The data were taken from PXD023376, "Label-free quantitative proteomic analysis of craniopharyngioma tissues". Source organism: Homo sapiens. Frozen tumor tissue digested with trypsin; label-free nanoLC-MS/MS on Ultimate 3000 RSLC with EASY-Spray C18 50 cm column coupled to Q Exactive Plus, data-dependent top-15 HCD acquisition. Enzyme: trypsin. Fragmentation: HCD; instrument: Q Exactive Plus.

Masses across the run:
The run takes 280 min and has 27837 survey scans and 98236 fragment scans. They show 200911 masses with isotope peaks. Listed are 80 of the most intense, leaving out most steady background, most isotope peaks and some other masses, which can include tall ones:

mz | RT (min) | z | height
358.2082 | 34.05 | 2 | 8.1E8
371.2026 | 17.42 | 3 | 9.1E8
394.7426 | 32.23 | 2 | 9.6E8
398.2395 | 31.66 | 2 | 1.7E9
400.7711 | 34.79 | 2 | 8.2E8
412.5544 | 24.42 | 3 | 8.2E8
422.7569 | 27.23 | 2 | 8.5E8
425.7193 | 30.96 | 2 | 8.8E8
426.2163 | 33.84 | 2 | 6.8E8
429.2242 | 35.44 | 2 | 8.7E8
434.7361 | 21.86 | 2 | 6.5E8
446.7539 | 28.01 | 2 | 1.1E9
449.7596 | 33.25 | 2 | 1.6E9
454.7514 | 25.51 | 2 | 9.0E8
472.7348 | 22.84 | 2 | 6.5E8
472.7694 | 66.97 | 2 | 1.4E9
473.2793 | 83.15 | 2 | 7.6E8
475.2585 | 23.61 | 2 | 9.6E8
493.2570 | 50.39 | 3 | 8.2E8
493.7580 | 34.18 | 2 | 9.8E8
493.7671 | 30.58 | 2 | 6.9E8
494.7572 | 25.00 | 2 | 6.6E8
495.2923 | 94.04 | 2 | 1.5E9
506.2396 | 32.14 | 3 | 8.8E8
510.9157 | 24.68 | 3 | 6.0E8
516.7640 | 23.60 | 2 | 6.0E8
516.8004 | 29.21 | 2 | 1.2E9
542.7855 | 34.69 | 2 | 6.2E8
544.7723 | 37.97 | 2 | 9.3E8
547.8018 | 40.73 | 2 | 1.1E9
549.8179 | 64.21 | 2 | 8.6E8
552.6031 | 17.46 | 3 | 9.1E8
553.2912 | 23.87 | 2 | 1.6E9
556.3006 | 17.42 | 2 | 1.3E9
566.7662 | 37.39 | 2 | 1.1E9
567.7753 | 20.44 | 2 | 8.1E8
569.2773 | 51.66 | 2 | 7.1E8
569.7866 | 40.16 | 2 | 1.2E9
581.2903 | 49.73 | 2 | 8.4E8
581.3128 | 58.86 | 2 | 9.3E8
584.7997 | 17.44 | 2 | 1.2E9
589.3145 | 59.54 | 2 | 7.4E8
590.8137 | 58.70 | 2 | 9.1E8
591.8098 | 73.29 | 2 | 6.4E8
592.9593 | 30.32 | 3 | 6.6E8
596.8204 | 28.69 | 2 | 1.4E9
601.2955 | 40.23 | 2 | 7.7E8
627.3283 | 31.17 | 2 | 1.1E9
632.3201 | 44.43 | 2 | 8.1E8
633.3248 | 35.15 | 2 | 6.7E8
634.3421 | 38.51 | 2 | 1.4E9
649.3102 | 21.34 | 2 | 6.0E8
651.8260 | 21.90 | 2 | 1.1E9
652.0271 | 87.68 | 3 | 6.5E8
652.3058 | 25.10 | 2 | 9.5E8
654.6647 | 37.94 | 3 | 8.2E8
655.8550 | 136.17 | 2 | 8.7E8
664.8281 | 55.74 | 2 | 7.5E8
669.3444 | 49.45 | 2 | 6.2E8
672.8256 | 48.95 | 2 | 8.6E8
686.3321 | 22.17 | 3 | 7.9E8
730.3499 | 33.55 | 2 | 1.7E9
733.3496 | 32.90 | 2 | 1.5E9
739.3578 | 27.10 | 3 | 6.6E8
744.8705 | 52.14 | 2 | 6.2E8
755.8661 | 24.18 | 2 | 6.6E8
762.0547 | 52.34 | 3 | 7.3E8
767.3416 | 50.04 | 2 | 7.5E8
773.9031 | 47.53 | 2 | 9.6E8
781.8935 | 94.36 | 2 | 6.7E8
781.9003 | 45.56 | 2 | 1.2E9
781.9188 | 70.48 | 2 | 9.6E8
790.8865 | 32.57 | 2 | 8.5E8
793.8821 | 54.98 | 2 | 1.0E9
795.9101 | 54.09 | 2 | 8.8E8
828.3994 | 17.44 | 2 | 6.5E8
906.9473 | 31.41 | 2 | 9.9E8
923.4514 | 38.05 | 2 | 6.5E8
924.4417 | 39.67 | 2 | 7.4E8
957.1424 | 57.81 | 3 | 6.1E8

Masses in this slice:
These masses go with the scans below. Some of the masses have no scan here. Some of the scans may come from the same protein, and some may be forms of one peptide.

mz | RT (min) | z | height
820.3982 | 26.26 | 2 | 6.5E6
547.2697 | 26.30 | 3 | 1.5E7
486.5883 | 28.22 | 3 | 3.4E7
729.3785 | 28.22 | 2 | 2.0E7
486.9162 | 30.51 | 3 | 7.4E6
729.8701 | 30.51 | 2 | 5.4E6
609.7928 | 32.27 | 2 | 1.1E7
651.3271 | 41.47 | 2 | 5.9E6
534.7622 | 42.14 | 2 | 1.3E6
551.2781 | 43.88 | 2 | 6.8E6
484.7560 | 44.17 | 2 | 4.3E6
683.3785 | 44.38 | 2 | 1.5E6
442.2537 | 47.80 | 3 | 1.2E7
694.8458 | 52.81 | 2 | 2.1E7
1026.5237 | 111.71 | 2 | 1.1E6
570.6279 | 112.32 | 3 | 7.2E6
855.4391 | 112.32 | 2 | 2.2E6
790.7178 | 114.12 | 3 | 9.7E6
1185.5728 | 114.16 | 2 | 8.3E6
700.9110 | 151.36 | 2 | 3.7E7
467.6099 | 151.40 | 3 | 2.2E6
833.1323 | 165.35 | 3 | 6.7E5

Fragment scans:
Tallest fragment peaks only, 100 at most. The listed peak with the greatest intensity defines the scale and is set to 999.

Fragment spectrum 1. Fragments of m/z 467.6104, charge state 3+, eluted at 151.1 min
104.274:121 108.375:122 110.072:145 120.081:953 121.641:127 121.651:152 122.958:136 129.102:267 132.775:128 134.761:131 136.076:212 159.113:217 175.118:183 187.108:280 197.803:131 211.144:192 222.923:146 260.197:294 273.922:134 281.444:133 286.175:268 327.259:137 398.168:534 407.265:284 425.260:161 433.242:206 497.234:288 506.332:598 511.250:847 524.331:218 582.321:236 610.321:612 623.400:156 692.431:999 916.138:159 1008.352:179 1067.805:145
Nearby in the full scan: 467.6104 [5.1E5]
Top candidate: IPGDQVVSVVFIK
Match confidence: 99%
Source protein: Basement membrane-specific heparan sulfate proteoglycan core protein (HSPG2, P98160)
Peak annotations:
120.081  imm F
129.102  y1-H2O
159.113  int. VS-CO
187.108  int. VS
211.144  b2
260.197  y2
286.175  int. VVS
398.168  int. PGDQ
407.265  y3
433.242  int. SVVF
497.234  int. PGDQV
506.332  y4
511.250  b5
582.321  a6
610.321  b6
692.431  y6

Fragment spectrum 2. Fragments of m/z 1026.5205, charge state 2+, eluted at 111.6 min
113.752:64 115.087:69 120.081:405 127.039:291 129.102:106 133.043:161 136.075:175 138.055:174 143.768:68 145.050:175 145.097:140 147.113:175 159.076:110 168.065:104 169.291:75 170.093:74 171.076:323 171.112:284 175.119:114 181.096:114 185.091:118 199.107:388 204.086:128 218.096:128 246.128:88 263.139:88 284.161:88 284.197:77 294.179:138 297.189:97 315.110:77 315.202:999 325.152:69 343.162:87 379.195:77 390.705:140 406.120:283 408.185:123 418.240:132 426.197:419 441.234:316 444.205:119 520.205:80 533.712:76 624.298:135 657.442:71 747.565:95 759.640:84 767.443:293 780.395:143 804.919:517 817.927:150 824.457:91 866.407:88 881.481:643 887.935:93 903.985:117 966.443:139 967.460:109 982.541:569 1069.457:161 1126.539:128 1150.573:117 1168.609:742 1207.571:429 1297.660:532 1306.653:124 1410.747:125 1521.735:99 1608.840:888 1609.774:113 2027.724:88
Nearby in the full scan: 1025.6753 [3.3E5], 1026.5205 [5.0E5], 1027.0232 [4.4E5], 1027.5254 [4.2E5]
Top candidate: TGSPTPTLEWTGGPGGQLPAK
Match confidence: 99%
Source protein: Basement membrane-specific heparan sulfate proteoglycan core protein (HSPG2, P98160)
Peak annotations:
129.102  y1-H2O
147.113  y1
159.076  b2
171.112  int. PT-CO
181.096  int. PT-H2O
185.091  int. SP
199.107  int. PT
315.202  y3
325.152  b4-H2O
343.162  b4
426.197  b5-H2O
441.234  int. PTLE
444.205  b5
624.298  b7-H2O
767.443  y8
804.919  y16++
824.457  y9
881.481  y10
903.985  y18++
982.541  y11
1168.609  y12
1297.660  y13
1410.747  y14
1608.840  y16

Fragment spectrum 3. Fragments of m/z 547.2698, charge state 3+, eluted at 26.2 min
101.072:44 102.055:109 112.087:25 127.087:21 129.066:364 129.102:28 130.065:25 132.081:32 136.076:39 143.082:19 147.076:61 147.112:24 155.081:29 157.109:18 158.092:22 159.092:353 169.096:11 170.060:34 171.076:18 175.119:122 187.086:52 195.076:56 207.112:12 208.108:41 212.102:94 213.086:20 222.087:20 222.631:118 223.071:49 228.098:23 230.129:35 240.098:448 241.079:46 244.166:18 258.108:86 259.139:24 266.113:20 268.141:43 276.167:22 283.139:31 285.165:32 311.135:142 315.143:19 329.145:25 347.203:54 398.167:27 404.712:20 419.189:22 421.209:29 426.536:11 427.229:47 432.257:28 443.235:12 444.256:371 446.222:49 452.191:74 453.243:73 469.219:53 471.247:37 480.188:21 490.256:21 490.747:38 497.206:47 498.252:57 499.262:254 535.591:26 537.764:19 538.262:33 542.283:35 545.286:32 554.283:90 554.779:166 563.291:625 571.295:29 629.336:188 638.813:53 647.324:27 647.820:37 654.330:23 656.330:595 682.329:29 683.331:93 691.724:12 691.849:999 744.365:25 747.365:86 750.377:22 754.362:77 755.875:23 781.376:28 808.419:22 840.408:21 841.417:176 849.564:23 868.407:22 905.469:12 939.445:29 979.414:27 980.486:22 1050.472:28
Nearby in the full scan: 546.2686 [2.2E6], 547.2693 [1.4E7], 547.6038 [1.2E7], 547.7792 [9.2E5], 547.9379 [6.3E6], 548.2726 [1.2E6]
Top candidate: EQAWQRPDGQPATR
Match confidence: 99%
Source protein: Basement membrane-specific heparan sulfate proteoglycan core protein (HSPG2, P98160)
Peak annotations:
101.072  imm Q
102.055  a1
112.087  imm R-NH3
157.109  y1-H2O
158.092  y1-NH3
159.092  imm W
169.096  int. PA
175.119  y1
213.086  int. PD
222.631  y4++
240.098  b2-H2O
241.079  b2-NH3
258.108  b2
259.139  y2-NH3
276.167  y2
283.139  int. GQP
285.165  int. QR
311.135  b3-H2O
315.143  int. WQ
329.145  b3
347.203  y3
398.167  int. PDGQ
421.209  y8++
427.229  y4-NH3
444.256  y4
471.247  int. WQR
490.256  y9-H2O++
490.747  y9-NH3++
499.262  y9++
542.283  int. AWQR
554.283  y10-H2O++
554.779  y10-NH3++
563.291  y10++
629.336  y6
647.324  y11-H2O++
647.820  y11-NH3++
656.330  y11++
683.331  y12-NH3++
691.849  y12++
744.365  y7
747.365  y13-NH3++
755.875  y13++
781.376  b6-H2O
841.417  y8
980.486  y9-NH3
1050.472  b9-H2O

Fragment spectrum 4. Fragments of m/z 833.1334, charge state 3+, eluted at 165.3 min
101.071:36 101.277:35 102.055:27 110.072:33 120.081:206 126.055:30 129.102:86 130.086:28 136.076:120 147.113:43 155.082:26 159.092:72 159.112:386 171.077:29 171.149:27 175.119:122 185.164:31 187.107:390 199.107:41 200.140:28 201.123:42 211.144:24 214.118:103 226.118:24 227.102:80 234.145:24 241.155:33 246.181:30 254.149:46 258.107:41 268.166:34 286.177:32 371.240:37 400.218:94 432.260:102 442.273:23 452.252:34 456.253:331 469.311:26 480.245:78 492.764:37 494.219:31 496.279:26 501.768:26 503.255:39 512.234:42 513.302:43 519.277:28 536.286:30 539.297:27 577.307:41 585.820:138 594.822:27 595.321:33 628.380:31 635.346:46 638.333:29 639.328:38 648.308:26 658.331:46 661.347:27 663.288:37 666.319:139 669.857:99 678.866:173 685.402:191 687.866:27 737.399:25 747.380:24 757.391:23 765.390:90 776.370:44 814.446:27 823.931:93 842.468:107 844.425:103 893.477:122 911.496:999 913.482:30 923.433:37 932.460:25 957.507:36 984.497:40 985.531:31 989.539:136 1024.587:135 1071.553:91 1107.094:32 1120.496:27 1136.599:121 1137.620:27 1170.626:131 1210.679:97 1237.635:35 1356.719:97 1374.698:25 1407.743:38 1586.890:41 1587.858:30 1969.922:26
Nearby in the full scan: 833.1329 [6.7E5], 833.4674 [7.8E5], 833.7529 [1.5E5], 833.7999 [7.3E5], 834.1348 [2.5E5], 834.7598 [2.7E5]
Top candidate: SVVNLSVHGPPTVSVLPEGPVWVK
Match confidence: 99%
Source protein: Basement membrane-specific heparan sulfate proteoglycan core protein (HSPG2, P98160)
Peak annotations:
102.055  imm E
110.072  imm H
129.102  y1-H2O
130.086  y1-NH3
147.113  y1
155.082  int. GP
159.092  imm W
159.112  a2
187.107  b2
199.107  int. PT
201.123  int. LS
211.144  int. LP
214.118  int. VN
227.102  int. PE
246.181  y2
254.149  int. GPV
268.166  b3-H2O
286.177  b3
400.218  b4
432.260  y3
456.253  y8++
480.245  int. PEGPV
496.279  b5-NH3
513.302  b5
585.820  b12-H2O++
594.822  b12++
595.321  b12++ isotope
628.380  y5
635.346  b13-H2O++
666.319  int. PEGPVW
678.866  b14-H2O++
685.402  y6
687.866  b14++
737.399  b15++
814.446  y7
842.468  b17++
893.477  b9
911.496  y8
1024.587  y9
1170.626  b12-H2O
1210.679  y11
1356.719  b14-H2O
1586.890  b16

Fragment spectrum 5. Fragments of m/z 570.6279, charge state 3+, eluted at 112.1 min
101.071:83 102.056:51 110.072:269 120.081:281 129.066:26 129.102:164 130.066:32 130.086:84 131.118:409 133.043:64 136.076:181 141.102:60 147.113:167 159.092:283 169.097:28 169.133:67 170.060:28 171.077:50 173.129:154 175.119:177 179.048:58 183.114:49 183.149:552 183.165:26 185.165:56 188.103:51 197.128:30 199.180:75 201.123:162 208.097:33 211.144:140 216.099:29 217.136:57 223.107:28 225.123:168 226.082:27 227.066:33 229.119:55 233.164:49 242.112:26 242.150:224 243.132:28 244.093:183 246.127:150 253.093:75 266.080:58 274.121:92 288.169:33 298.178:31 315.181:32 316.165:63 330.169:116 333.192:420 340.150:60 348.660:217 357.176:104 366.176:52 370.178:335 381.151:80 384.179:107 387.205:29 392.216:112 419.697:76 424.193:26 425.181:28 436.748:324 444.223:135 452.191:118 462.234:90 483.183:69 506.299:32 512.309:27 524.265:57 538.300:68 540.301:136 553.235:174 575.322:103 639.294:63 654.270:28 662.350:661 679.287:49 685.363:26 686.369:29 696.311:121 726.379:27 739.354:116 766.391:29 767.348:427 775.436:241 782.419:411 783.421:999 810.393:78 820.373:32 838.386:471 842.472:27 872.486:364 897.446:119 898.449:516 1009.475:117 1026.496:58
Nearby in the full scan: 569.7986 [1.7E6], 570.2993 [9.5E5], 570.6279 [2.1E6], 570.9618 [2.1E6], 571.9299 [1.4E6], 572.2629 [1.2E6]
Top candidate: C(+57.02)LIHDGAAPISLEWK
Match confidence: 99%
Source protein: Basement membrane-specific heparan sulfate proteoglycan core protein (HSPG2, P98160)
Peak annotations:
102.056  imm E
110.072  imm H
129.102  y1-H2O
130.086  y1-NH3
133.043  a1
147.113  y1
159.092  imm W
223.107  y3-NH3++
244.093  int. DGA
246.127  a2
274.121  b2
298.178  int. PIS
315.181  y2-H2O
316.165  y2-NH3
333.192  y2
348.660  b6++
366.176  int. IHD
381.151  int. HDGA
384.179  b7++
387.205  b3
419.697  b8++
436.748  y7++
444.223  y3-H2O
462.234  y3
524.265  b4
540.301  int. PISLE
575.322  y4
639.294  b5
662.350  y5
696.311  b6
726.379  int. PISLEW
739.354  a7
767.348  b7
775.436  y6
810.393  a8
820.373  b8-H2O
838.386  b8
872.486  y7
Probable co-eluting peptide: LQDPFSLYR/2 at m/z 569.80, with y1 175.119, b2 242.150, b3 357.176, y4 538.300, y5 685.363, y6 782.419, y7 897.446

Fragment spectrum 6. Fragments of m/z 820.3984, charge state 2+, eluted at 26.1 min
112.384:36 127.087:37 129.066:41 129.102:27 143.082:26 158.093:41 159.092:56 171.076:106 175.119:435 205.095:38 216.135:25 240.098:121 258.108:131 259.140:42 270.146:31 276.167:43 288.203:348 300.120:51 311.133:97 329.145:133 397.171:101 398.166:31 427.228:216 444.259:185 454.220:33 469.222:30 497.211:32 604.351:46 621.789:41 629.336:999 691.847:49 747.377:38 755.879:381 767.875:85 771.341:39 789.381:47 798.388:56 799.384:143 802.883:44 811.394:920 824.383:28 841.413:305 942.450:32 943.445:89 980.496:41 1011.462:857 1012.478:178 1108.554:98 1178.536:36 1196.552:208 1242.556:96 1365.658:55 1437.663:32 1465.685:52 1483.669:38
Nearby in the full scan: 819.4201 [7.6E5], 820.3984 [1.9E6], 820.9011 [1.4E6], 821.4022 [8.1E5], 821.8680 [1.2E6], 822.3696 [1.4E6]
Same neutral mass as scan 3, in a different charge state and at about the same time. The peaks in common include scan 3's b3, y1, y2, y4, y6, y8, y12++ and y13++.
Top candidate: EQAWQRPDGQPATR
Match confidence: 99%
Source protein: Basement membrane-specific heparan sulfate proteoglycan core protein (HSPG2, P98160)
Peak annotations:
158.093  y1-NH3
159.092  imm W
175.119  y1
240.098  b2-H2O
258.108  b2
259.140  y2-NH3
270.146  int. PAT
276.167  y2
311.133  b3-H2O
329.145  b3
398.166  int. PDGQ
427.228  y4-NH3
444.259  y4
497.211  b4-H2O
629.336  y6
691.847  y12++
755.879  y13++
799.384  b6
811.394  precursor-H2O++
824.383  y8-NH3
841.413  y8
980.496  y9-NH3
1011.462  b8
1108.554  y10-NH3
1178.536  b10-H2O
1196.552  b10
1365.658  y12-NH3
1465.685  b13

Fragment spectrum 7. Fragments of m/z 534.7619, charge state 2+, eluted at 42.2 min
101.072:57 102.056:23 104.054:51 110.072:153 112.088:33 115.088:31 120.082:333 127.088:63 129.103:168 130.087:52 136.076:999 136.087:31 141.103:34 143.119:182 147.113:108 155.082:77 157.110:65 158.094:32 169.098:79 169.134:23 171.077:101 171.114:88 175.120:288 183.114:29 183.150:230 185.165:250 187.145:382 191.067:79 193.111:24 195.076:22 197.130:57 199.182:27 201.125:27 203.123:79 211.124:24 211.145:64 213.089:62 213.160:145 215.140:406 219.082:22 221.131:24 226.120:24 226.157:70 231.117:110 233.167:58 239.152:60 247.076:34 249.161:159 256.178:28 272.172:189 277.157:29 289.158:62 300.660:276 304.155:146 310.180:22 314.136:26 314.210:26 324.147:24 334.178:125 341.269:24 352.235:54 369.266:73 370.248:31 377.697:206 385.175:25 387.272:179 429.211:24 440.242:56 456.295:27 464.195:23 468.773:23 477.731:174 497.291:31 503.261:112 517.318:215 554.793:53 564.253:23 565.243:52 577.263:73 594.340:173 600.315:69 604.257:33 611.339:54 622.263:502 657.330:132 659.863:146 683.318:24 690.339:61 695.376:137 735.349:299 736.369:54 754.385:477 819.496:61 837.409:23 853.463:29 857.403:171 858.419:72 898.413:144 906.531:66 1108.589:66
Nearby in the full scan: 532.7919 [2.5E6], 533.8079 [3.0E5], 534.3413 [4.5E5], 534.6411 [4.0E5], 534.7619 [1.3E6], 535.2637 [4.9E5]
Top candidate: GLYLGTC(+57.02)ER
Match confidence: 99%
Source protein: Basement membrane-specific heparan sulfate proteoglycan core protein (HSPG2, P98160)
Peak annotations:
102.056  imm E
112.088  imm R-NH3
136.076  imm Y
143.119  a2
157.110  y1-H2O
158.094  y1-NH3
171.114  b2
175.120  y1
334.178  b3
464.195  y3
565.243  y4
604.257  y5-H2O
622.263  y5
735.349  y6
898.413  y7

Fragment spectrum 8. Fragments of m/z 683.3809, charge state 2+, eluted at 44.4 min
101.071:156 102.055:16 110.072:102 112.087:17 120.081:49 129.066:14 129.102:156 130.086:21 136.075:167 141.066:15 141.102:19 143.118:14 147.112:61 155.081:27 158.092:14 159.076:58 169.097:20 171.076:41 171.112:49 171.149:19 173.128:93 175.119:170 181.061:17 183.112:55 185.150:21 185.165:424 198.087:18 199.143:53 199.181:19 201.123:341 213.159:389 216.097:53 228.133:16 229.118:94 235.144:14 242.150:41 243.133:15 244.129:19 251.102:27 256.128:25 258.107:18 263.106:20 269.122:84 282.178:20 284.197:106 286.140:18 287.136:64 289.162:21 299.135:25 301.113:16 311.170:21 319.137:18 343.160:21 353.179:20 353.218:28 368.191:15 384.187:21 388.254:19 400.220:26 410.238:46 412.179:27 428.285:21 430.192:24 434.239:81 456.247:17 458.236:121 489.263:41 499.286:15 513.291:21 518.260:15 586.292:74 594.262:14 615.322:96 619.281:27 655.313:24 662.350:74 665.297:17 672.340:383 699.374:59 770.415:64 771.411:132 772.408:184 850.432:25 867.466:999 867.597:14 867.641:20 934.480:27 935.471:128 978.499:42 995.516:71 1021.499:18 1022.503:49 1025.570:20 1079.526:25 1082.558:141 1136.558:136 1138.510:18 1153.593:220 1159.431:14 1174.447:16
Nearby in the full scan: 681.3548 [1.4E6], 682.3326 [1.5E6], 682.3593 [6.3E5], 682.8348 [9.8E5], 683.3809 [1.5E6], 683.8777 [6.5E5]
Top candidate: LVASQPALQGPER
Match confidence: 99%
Source protein: Basement membrane-specific heparan sulfate proteoglycan core protein (HSPG2, P98160)
Peak annotations:
101.071  imm Q
102.055  imm E
112.087  imm R-NH3
141.066  int. AS-H2O
141.102  int. PA-CO
143.118  int. VA-CO
155.081  int. GP
158.092  y1-NH3
159.076  int. AS
169.097  int. PA
171.112  int. VA
175.119  y1
185.165  a2
198.087  int. SQ-H2O
213.159  b2
216.097  int. SQ
242.150  int. LQ
282.178  int. PAL
284.197  b3
287.136  y2-NH3
353.218  b4-H2O
384.187  y3-NH3
410.238  int. QPAL
412.179  int. QGPE
434.239  y8++
458.236  y4
489.263  y9-H2O++
499.286  b5
586.292  y5
699.374  y6
770.415  y7
850.432  y8-NH3
867.466  y8
978.499  y9-NH3
995.516  y9
1082.558  y10
1136.558  y11-NH3
1153.593  y11

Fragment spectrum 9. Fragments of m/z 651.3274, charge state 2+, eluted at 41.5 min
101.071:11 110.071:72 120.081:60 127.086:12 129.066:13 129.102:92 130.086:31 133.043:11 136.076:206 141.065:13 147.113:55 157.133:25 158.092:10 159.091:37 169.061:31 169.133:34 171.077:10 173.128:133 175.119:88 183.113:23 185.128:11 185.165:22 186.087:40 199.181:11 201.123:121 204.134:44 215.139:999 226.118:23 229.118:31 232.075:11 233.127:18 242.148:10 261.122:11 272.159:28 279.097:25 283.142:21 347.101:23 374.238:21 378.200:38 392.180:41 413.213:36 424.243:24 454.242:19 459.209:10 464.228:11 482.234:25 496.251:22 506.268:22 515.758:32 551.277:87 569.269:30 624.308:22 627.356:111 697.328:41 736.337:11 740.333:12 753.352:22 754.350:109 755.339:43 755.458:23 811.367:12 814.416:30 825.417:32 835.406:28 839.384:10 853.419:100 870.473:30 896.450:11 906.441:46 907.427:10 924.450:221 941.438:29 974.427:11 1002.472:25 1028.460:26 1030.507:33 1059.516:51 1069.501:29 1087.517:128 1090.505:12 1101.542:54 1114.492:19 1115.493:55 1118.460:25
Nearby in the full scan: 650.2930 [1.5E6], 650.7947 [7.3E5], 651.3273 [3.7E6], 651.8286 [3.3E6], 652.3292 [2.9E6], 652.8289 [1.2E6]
Top candidate: LSGSHSQGVAYPV
Match confidence: 99%
Source protein: Basement membrane-specific heparan sulfate proteoglycan core protein (HSPG2, P98160)
Peak annotations:
101.071  imm Q
110.071  imm H
136.076  imm Y
158.092  int. QG-CO
173.128  a2
183.113  b2-H2O
186.087  int. QG
201.123  b2
215.139  y2
233.127  int. YP-CO
261.122  int. YP
378.200  y3
454.242  a5
464.228  b5-H2O
482.234  b5
551.277  y11++
569.269  b6
697.328  b7
736.337  b8-H2O
754.350  b8
825.417  a9
835.406  b9-H2O
853.419  b9
906.441  b10-H2O
907.427  b10-NH3
924.450  b10
1059.516  a11
1069.501  b11-H2O
1087.517  b11
1101.542  y11

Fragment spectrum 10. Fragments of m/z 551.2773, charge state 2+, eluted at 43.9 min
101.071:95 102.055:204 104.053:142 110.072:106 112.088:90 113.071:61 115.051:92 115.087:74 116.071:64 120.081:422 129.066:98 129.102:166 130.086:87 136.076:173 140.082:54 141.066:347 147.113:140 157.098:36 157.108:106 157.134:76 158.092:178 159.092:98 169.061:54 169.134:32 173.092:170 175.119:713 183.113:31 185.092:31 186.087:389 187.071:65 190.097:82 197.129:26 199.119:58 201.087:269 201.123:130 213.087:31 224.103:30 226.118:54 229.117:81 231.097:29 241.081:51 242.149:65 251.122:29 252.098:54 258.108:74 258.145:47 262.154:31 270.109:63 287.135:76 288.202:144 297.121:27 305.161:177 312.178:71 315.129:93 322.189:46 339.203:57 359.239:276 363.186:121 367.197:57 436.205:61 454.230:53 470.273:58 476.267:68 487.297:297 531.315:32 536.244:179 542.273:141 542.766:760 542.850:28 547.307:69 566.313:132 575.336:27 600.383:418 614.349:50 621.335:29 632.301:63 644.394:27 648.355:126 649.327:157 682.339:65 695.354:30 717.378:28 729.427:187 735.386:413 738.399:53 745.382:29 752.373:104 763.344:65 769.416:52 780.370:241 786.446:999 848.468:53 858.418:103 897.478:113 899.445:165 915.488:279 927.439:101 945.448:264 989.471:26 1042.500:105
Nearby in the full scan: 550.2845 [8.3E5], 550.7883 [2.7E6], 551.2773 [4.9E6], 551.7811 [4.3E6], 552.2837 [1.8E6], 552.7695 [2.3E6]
Top candidate: RSYEIMFR
Match confidence: 99%
Source protein: Basement membrane-specific heparan sulfate proteoglycan core protein (HSPG2, P98160)
Peak annotations:
102.055  imm E
104.053  imm M
112.088  imm R-NH3
120.081  imm F
136.076  imm Y
157.108  y1-H2O
158.092  y1-NH3
175.119  y1
305.161  y2-NH3
322.189  y2
436.205  y3-NH3
536.244  b4
542.273  precursor-H2O++
542.766  precursor-NH3++
566.313  y4
621.335  a5
632.301  b5-NH3
649.327  b5
695.354  y5
752.373  a6
763.344  b6-NH3
780.370  b6
858.418  y6
899.445  a7
927.439  b7
945.448  y7
Probable co-eluting peptide: GGAEGELQALR/2 at m/z 550.79, with b2 115.051, b3 186.087, y2 288.202, b4 315.129, y3 359.239, y4 487.297, y5 600.383, y6 729.427, y7 786.446, y8 915.488

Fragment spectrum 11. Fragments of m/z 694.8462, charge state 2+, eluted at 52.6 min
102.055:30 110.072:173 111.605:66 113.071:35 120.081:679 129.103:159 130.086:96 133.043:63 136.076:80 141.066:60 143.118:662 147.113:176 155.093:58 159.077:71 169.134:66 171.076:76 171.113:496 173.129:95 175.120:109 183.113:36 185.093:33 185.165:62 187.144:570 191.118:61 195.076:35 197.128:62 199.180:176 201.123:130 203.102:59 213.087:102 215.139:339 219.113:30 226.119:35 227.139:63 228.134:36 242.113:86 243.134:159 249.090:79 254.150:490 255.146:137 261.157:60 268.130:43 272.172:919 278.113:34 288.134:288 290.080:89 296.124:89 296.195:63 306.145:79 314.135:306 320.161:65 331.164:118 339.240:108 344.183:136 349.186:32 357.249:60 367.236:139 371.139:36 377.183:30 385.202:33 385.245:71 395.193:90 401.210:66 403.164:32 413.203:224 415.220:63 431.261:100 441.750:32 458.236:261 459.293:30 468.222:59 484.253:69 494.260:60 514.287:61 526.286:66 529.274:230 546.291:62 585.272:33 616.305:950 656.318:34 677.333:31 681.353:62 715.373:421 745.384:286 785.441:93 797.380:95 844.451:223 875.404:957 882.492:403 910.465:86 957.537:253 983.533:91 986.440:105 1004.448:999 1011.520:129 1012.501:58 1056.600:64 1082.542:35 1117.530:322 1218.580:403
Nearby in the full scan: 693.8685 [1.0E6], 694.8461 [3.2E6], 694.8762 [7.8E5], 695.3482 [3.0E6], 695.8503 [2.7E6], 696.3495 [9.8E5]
Top candidate: AVTLEC(+57.02)VSAGEPR
Match confidence: 99%
Source protein: Basement membrane-specific heparan sulfate proteoglycan core protein (HSPG2, P98160)
Peak annotations:
102.055  imm E
133.043  imm C(cam)
141.066  int. SA-H2O
143.118  a2
159.077  int. SA
171.113  b2
173.129  int. VT-CO
175.120  y1
183.113  int. VT-H2O
187.144  int. TL-CO
197.128  int. TL-H2O
201.123  int. VT
215.139  int. TL
243.134  int. LE
254.150  b3-H2O
255.146  y2-NH3
272.172  y2
290.080  int. EC(+57.02)
344.183  int. TLE
349.186  y7-H2O++
357.249  a4
367.236  b4-H2O
385.245  b4
401.210  y3
403.164  int. LEC(+57.02)
458.236  y4
514.287  b5
529.274  y5
616.305  y6
715.373  y7
875.404  y8
986.440  y9-H2O
1004.448  y9
1117.530  b11
1218.580  y11

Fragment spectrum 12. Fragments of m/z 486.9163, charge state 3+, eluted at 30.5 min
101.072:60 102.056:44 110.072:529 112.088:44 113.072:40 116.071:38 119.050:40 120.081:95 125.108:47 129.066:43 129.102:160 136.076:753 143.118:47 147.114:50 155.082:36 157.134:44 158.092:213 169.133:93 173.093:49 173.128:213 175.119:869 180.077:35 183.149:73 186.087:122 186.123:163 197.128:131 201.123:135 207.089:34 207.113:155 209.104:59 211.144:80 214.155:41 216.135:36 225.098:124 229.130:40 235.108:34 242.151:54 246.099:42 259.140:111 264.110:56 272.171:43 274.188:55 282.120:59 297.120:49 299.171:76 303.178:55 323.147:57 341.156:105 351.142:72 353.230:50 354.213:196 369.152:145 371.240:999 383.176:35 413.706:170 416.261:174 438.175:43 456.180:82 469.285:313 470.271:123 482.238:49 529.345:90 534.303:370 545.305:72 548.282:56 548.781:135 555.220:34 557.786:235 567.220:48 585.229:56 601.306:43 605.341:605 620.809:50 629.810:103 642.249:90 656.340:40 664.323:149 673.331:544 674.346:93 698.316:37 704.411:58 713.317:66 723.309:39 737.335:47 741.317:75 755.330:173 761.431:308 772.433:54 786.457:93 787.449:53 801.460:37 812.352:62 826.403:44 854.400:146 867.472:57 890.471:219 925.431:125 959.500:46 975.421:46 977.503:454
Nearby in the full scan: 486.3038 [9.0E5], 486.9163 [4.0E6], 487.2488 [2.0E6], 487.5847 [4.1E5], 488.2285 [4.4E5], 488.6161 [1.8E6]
Relative to scan 9, this peptide measures about 157.09 Da heavier. The peaks in common include scan 9's b2 and b5. Shifted by that mass, divided by the ion's charge: scan 9's b7 to 854.400 (b9 here), y11++ to 629.810 (y12++ here).
Top candidate: LSGSHSQ(+0.98)GVAYPVR
Match confidence: 99%
Source protein: Basement membrane-specific heparan sulfate proteoglycan core protein (HSPG2, P98160)
Peak annotations:
110.072  imm H
112.088  imm R-NH3
136.076  imm Y
158.092  y1-NH3
169.133  int. PV-CO
173.128  a2
175.119  y1
186.123  y3++
197.128  int. PV
201.123  b2
207.089  int. SH-H2O
207.113  int. AY-CO
225.098  int. SH
235.108  int. AY
259.140  y4-NH3++
264.110  int. GSH-H2O
274.188  y2
282.120  int. GSH
303.178  y5++
353.230  y3-H2O
354.213  y3-NH3
369.152  int. SGSH
371.240  y3
482.238  b5
534.303  y4
548.781  y10-H2O++
557.786  y10++
601.306  y11++
605.341  y5
620.809  y12-H2O++
629.810  y12++
664.323  y13-H2O++
673.331  y13++
698.316  b7
704.411  y6
755.330  b8
761.431  y7
826.403  a9
854.400  b9
890.471  y8
925.431  b10
959.500  y9-H2O
977.503  y9

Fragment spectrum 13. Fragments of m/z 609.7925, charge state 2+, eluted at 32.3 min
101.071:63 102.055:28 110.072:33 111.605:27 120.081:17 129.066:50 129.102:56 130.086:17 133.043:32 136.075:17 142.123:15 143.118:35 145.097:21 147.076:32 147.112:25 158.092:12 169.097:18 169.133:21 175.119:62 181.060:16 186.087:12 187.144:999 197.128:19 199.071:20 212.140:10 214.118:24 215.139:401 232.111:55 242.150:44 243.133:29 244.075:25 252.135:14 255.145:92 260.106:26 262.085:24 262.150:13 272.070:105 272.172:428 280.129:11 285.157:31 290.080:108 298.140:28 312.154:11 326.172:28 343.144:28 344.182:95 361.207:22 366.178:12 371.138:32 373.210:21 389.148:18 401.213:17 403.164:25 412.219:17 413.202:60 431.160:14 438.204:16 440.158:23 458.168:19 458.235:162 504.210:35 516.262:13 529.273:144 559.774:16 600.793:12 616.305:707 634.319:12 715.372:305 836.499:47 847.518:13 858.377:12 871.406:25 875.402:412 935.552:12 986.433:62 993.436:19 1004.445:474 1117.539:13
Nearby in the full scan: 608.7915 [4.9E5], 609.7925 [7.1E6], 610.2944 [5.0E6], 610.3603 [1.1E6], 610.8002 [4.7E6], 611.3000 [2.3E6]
Relative to scan 11, this peptide measures about 170.11 Da lighter. Recurring here: that scan's y2, y3, y4, y5, y6, y7, y8 and y9. Shifted by that mass: that scan's b4 to 215.139 (b2 here), b5 to 344.182 (b3 here).
Top candidate: TLEC(+57.02)VSAGEPR
Match confidence: 99%
Source protein: Basement membrane-specific heparan sulfate proteoglycan core protein (HSPG2, P98160)
Peak annotations:
101.071  int. AG-CO
102.055  imm E
129.066  int. AG
133.043  imm C(cam)
158.092  y1-NH3
175.119  y1
187.144  a2
197.128  b2-H2O
215.139  b2
232.111  int. C(+57.02)V-CO
243.133  int. LE
255.145  y2-NH3
260.106  int. C(+57.02)V
262.085  int. EC(+57.02)-CO
272.070  int. EC(+57.02)-H2O
272.172  y2
290.080  int. EC(+57.02)
326.172  b3-H2O
344.182  b3
371.138  int. EC(+57.02)V-H2O
389.148  int. EC(+57.02)V
401.213  y3
403.164  int. LEC(+57.02)
438.204  y8++
458.235  y4
504.210  b4
529.273  y5
600.793  precursor-H2O++
616.305  y6
715.372  y7
858.377  y8-NH3
875.402  y8
986.433  y9-H2O
1004.445  y9
1117.539  y10

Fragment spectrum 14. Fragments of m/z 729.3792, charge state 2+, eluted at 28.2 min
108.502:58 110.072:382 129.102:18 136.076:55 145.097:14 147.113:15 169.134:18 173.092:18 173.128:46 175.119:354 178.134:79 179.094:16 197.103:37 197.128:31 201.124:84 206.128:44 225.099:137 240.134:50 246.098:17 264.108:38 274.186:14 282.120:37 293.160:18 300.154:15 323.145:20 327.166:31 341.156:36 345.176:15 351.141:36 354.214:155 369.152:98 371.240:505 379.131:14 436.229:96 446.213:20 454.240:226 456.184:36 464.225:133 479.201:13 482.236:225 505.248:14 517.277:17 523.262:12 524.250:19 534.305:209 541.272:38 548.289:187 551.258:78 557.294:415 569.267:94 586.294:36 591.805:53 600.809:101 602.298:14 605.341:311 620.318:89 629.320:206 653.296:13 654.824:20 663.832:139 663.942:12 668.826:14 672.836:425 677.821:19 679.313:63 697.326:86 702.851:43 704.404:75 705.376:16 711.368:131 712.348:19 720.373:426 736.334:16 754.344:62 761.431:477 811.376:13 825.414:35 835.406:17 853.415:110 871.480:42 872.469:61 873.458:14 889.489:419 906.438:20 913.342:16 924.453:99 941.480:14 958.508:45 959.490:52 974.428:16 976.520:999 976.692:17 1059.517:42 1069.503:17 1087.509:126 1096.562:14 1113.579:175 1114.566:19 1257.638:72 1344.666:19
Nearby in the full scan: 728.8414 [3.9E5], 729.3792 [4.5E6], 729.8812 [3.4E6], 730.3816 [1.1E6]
Against scan 12, this peptide measures about 0.98 Da lighter. The peaks in common include that scan's b5, y1, y2, y3, y4, y5, y6 and y7. Shifted by that mass: that scan's b7 to 697.326, b8 to 754.344, b9 to 853.415, b10 to 924.453, y8 to 889.489.
Top candidate: LSGSHSQGVAYPVR
Match confidence: 99%
Source protein: Basement membrane-specific heparan sulfate proteoglycan core protein (HSPG2, P98160)
Peak annotations:
110.072  imm H
136.076  imm Y
169.134  int. PV-CO
173.128  a2
175.119  y1
197.103  int. SH-CO
197.128  int. PV
201.124  b2
225.099  int. SH
240.134  b3-H2O
264.108  int. GSH-H2O
274.186  y2
282.120  int. GSH
327.166  b4-H2O
345.176  b4
354.214  y3-NH3
369.152  int. SGSH
371.240  y3
454.240  a5
464.225  b5-H2O
482.236  b5
517.277  y4-NH3
534.305  y4
541.272  a6
548.289  y10-H2O++
551.258  b6-H2O
557.294  y10++
569.267  b6
591.805  y11-H2O++
600.809  y11++
605.341  y5
620.318  y12-H2O++
629.320  y12++
663.832  y13-H2O++
672.836  y13++
679.313  b7-H2O
697.326  b7
704.404  y6
720.373  precursor-H2O++
736.334  b8-H2O
754.344  b8
761.431  y7
835.406  b9-H2O
853.415  b9
872.469  y8-NH3
889.489  y8
906.438  b10-H2O
924.453  b10
958.508  y9-H2O
959.490  y9-NH3
976.520  y9
1059.517  a11
1069.503  b11-H2O
1087.509  b11
1096.562  y10-NH3
1113.579  y10
1257.638  y12
1344.666  y13

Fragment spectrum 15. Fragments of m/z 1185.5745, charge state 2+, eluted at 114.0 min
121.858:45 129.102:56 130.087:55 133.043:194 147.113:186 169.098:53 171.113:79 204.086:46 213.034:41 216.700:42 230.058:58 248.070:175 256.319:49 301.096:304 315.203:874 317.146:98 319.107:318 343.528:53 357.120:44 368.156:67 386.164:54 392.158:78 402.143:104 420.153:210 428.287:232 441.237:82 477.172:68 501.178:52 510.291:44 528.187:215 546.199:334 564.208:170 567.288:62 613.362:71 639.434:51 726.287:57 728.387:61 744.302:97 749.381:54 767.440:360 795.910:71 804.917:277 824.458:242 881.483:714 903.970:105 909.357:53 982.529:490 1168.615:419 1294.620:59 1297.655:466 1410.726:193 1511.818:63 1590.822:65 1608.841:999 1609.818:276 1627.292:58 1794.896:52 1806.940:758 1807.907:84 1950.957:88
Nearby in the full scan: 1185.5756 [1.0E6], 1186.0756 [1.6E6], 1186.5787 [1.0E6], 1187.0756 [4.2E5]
Relative to scan 2, the neutral mass is about 318.11 Da heavier. The peaks in common include scan 2's y10, y11, y12, y13, y14, y16, y16++ and y18++. Moved by the same mass: that scan's b2 to 477.172 (b5 here).
Top candidate: C(+57.02)SATGSPTPTLEWTGGPGGQLPAK
Match confidence: 99%
Source protein: Basement membrane-specific heparan sulfate proteoglycan core protein (HSPG2, P98160)
Peak annotations:
129.102  y1-H2O
130.087  y1-NH3
133.043  a1
147.113  y1
169.098  int. PA
230.058  b2-H2O
248.070  b2
301.096  b3-H2O
315.203  y3
317.146  int. SATG
319.107  b3
392.158  a4
402.143  b4-H2O
420.153  b4
428.287  y4
441.237  int. PTLE
477.172  b5
510.291  int. PTPTL
546.199  b6-H2O
564.208  b6
613.362  y6
744.302  b8-H2O
767.440  y8
795.910  y16-H2O++
804.917  y16++
824.458  y9
881.483  y10
903.970  y18++
982.529  y11
1168.615  y12
1297.655  y13
1410.726  y14
1590.822  y16-H2O
1608.841  y16
1806.940  y18

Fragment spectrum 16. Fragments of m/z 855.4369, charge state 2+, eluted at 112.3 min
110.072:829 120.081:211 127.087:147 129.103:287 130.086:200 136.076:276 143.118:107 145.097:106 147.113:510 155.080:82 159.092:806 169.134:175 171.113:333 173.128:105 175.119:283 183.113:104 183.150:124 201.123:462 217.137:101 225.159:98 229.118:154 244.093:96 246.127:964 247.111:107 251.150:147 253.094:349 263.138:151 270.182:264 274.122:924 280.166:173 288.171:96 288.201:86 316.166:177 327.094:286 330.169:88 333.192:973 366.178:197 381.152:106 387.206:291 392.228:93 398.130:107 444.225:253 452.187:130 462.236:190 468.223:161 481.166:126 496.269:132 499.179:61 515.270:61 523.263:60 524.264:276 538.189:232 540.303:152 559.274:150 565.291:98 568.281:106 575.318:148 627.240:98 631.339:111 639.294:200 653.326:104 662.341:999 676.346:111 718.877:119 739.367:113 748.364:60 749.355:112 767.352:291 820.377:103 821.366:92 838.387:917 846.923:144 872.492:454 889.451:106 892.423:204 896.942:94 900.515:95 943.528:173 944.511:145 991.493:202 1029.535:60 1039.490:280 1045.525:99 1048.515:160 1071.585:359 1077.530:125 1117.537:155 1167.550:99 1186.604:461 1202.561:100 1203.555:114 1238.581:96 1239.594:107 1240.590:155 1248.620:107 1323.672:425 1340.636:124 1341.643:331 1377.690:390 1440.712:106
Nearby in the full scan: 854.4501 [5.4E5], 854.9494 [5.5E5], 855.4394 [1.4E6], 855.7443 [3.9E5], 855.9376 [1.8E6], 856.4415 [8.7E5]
Same neutral mass as scan 5, at another charge and at about the same time. Shared peaks include that scan's b7, b8, y1, y2, y3, y4, y5 and y7.
Top candidate: C(+57.02)LIHDGAAPISLEWK
Match confidence: 99%
Source protein: Basement membrane-specific heparan sulfate proteoglycan core protein (HSPG2, P98160)
Peak annotations:
110.072  imm H
129.103  y1-H2O
130.086  y1-NH3
147.113  y1
159.092  imm W
173.128  int. IS-CO
183.113  int. IS-H2O
201.123  int. IS
244.093  int. DGA
246.127  a2
251.150  int. IH
253.094  int. HD
274.122  b2
316.166  y2-NH3
333.192  y2
366.178  int. IHD
381.152  int. HDGA
387.206  b3
444.225  y3-H2O
462.236  y3
468.223  b9++
496.269  a4
524.264  b4
540.303  int. PISLE
559.274  b11-H2O++
568.281  b11++
575.318  y4
639.294  b5
653.326  y12-H2O++
662.341  y5
718.877  y13++
767.352  b7
820.377  b8-H2O
838.387  b8
846.923  precursor-NH3++
872.492  y7
943.528  y8
1048.515  b10
1071.585  y10
1117.537  b11-H2O
1186.604  y11
1248.620  b12
1323.672  y12
1377.690  b13

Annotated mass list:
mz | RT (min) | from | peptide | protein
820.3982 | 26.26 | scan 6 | EQAWQRPDGQPATR | HSPG2
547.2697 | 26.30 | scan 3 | EQAWQRPDGQPATR | HSPG2
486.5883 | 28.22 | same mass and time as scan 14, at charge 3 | LSGSHSQGVAYPVR | HSPG2
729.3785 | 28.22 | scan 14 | LSGSHSQGVAYPVR | HSPG2
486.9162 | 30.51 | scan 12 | LSGSHSQ(+0.98)GVAYPVR | HSPG2
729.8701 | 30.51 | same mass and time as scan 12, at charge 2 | LSGSHSQ(+0.98)GVAYPVR | HSPG2
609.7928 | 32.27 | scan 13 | TLEC(+57.02)VSAGEPR | HSPG2
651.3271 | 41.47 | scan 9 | LSGSHSQGVAYPV | HSPG2
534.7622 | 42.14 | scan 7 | GLYLGTC(+57.02)ER | HSPG2
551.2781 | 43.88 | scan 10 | RSYEIMFR | HSPG2
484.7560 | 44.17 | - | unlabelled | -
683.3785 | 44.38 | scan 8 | LVASQPALQGPER | HSPG2
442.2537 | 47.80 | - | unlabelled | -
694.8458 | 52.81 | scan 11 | AVTLEC(+57.02)VSAGEPR | HSPG2
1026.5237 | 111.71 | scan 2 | TGSPTPTLEWTGGPGGQLPAK | HSPG2
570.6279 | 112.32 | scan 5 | C(+57.02)LIHDGAAPISLEWK | HSPG2
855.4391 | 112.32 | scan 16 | C(+57.02)LIHDGAAPISLEWK | HSPG2
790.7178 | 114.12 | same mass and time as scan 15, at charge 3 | C(+57.02)SATGSPTPTLEWTGGPGGQLPAK | HSPG2
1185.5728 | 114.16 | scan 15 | C(+57.02)SATGSPTPTLEWTGGPGGQLPAK | HSPG2
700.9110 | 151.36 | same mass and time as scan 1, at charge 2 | IPGDQVVSVVFIK | HSPG2
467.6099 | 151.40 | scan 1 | IPGDQVVSVVFIK | HSPG2
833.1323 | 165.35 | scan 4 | SVVNLSVHGPPTVSVLPEGPVWVK | HSPG2

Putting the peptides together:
- Scans 1, 2, 3, 4, 5, 6, 7, 8, 9, 10, 11, 12, 13, 14, 15 and 16: 13 peptides of Basement membrane-specific heparan sulfate proteoglycan core protein (HSPG2, P98160). These scans cover residues 126-138, 1061-1074, 1150-1158, 1444-1464, 1887-1910, 2524-2537, 3043-3057, 3102-3125 and 3129-3141 of its 4391 residues.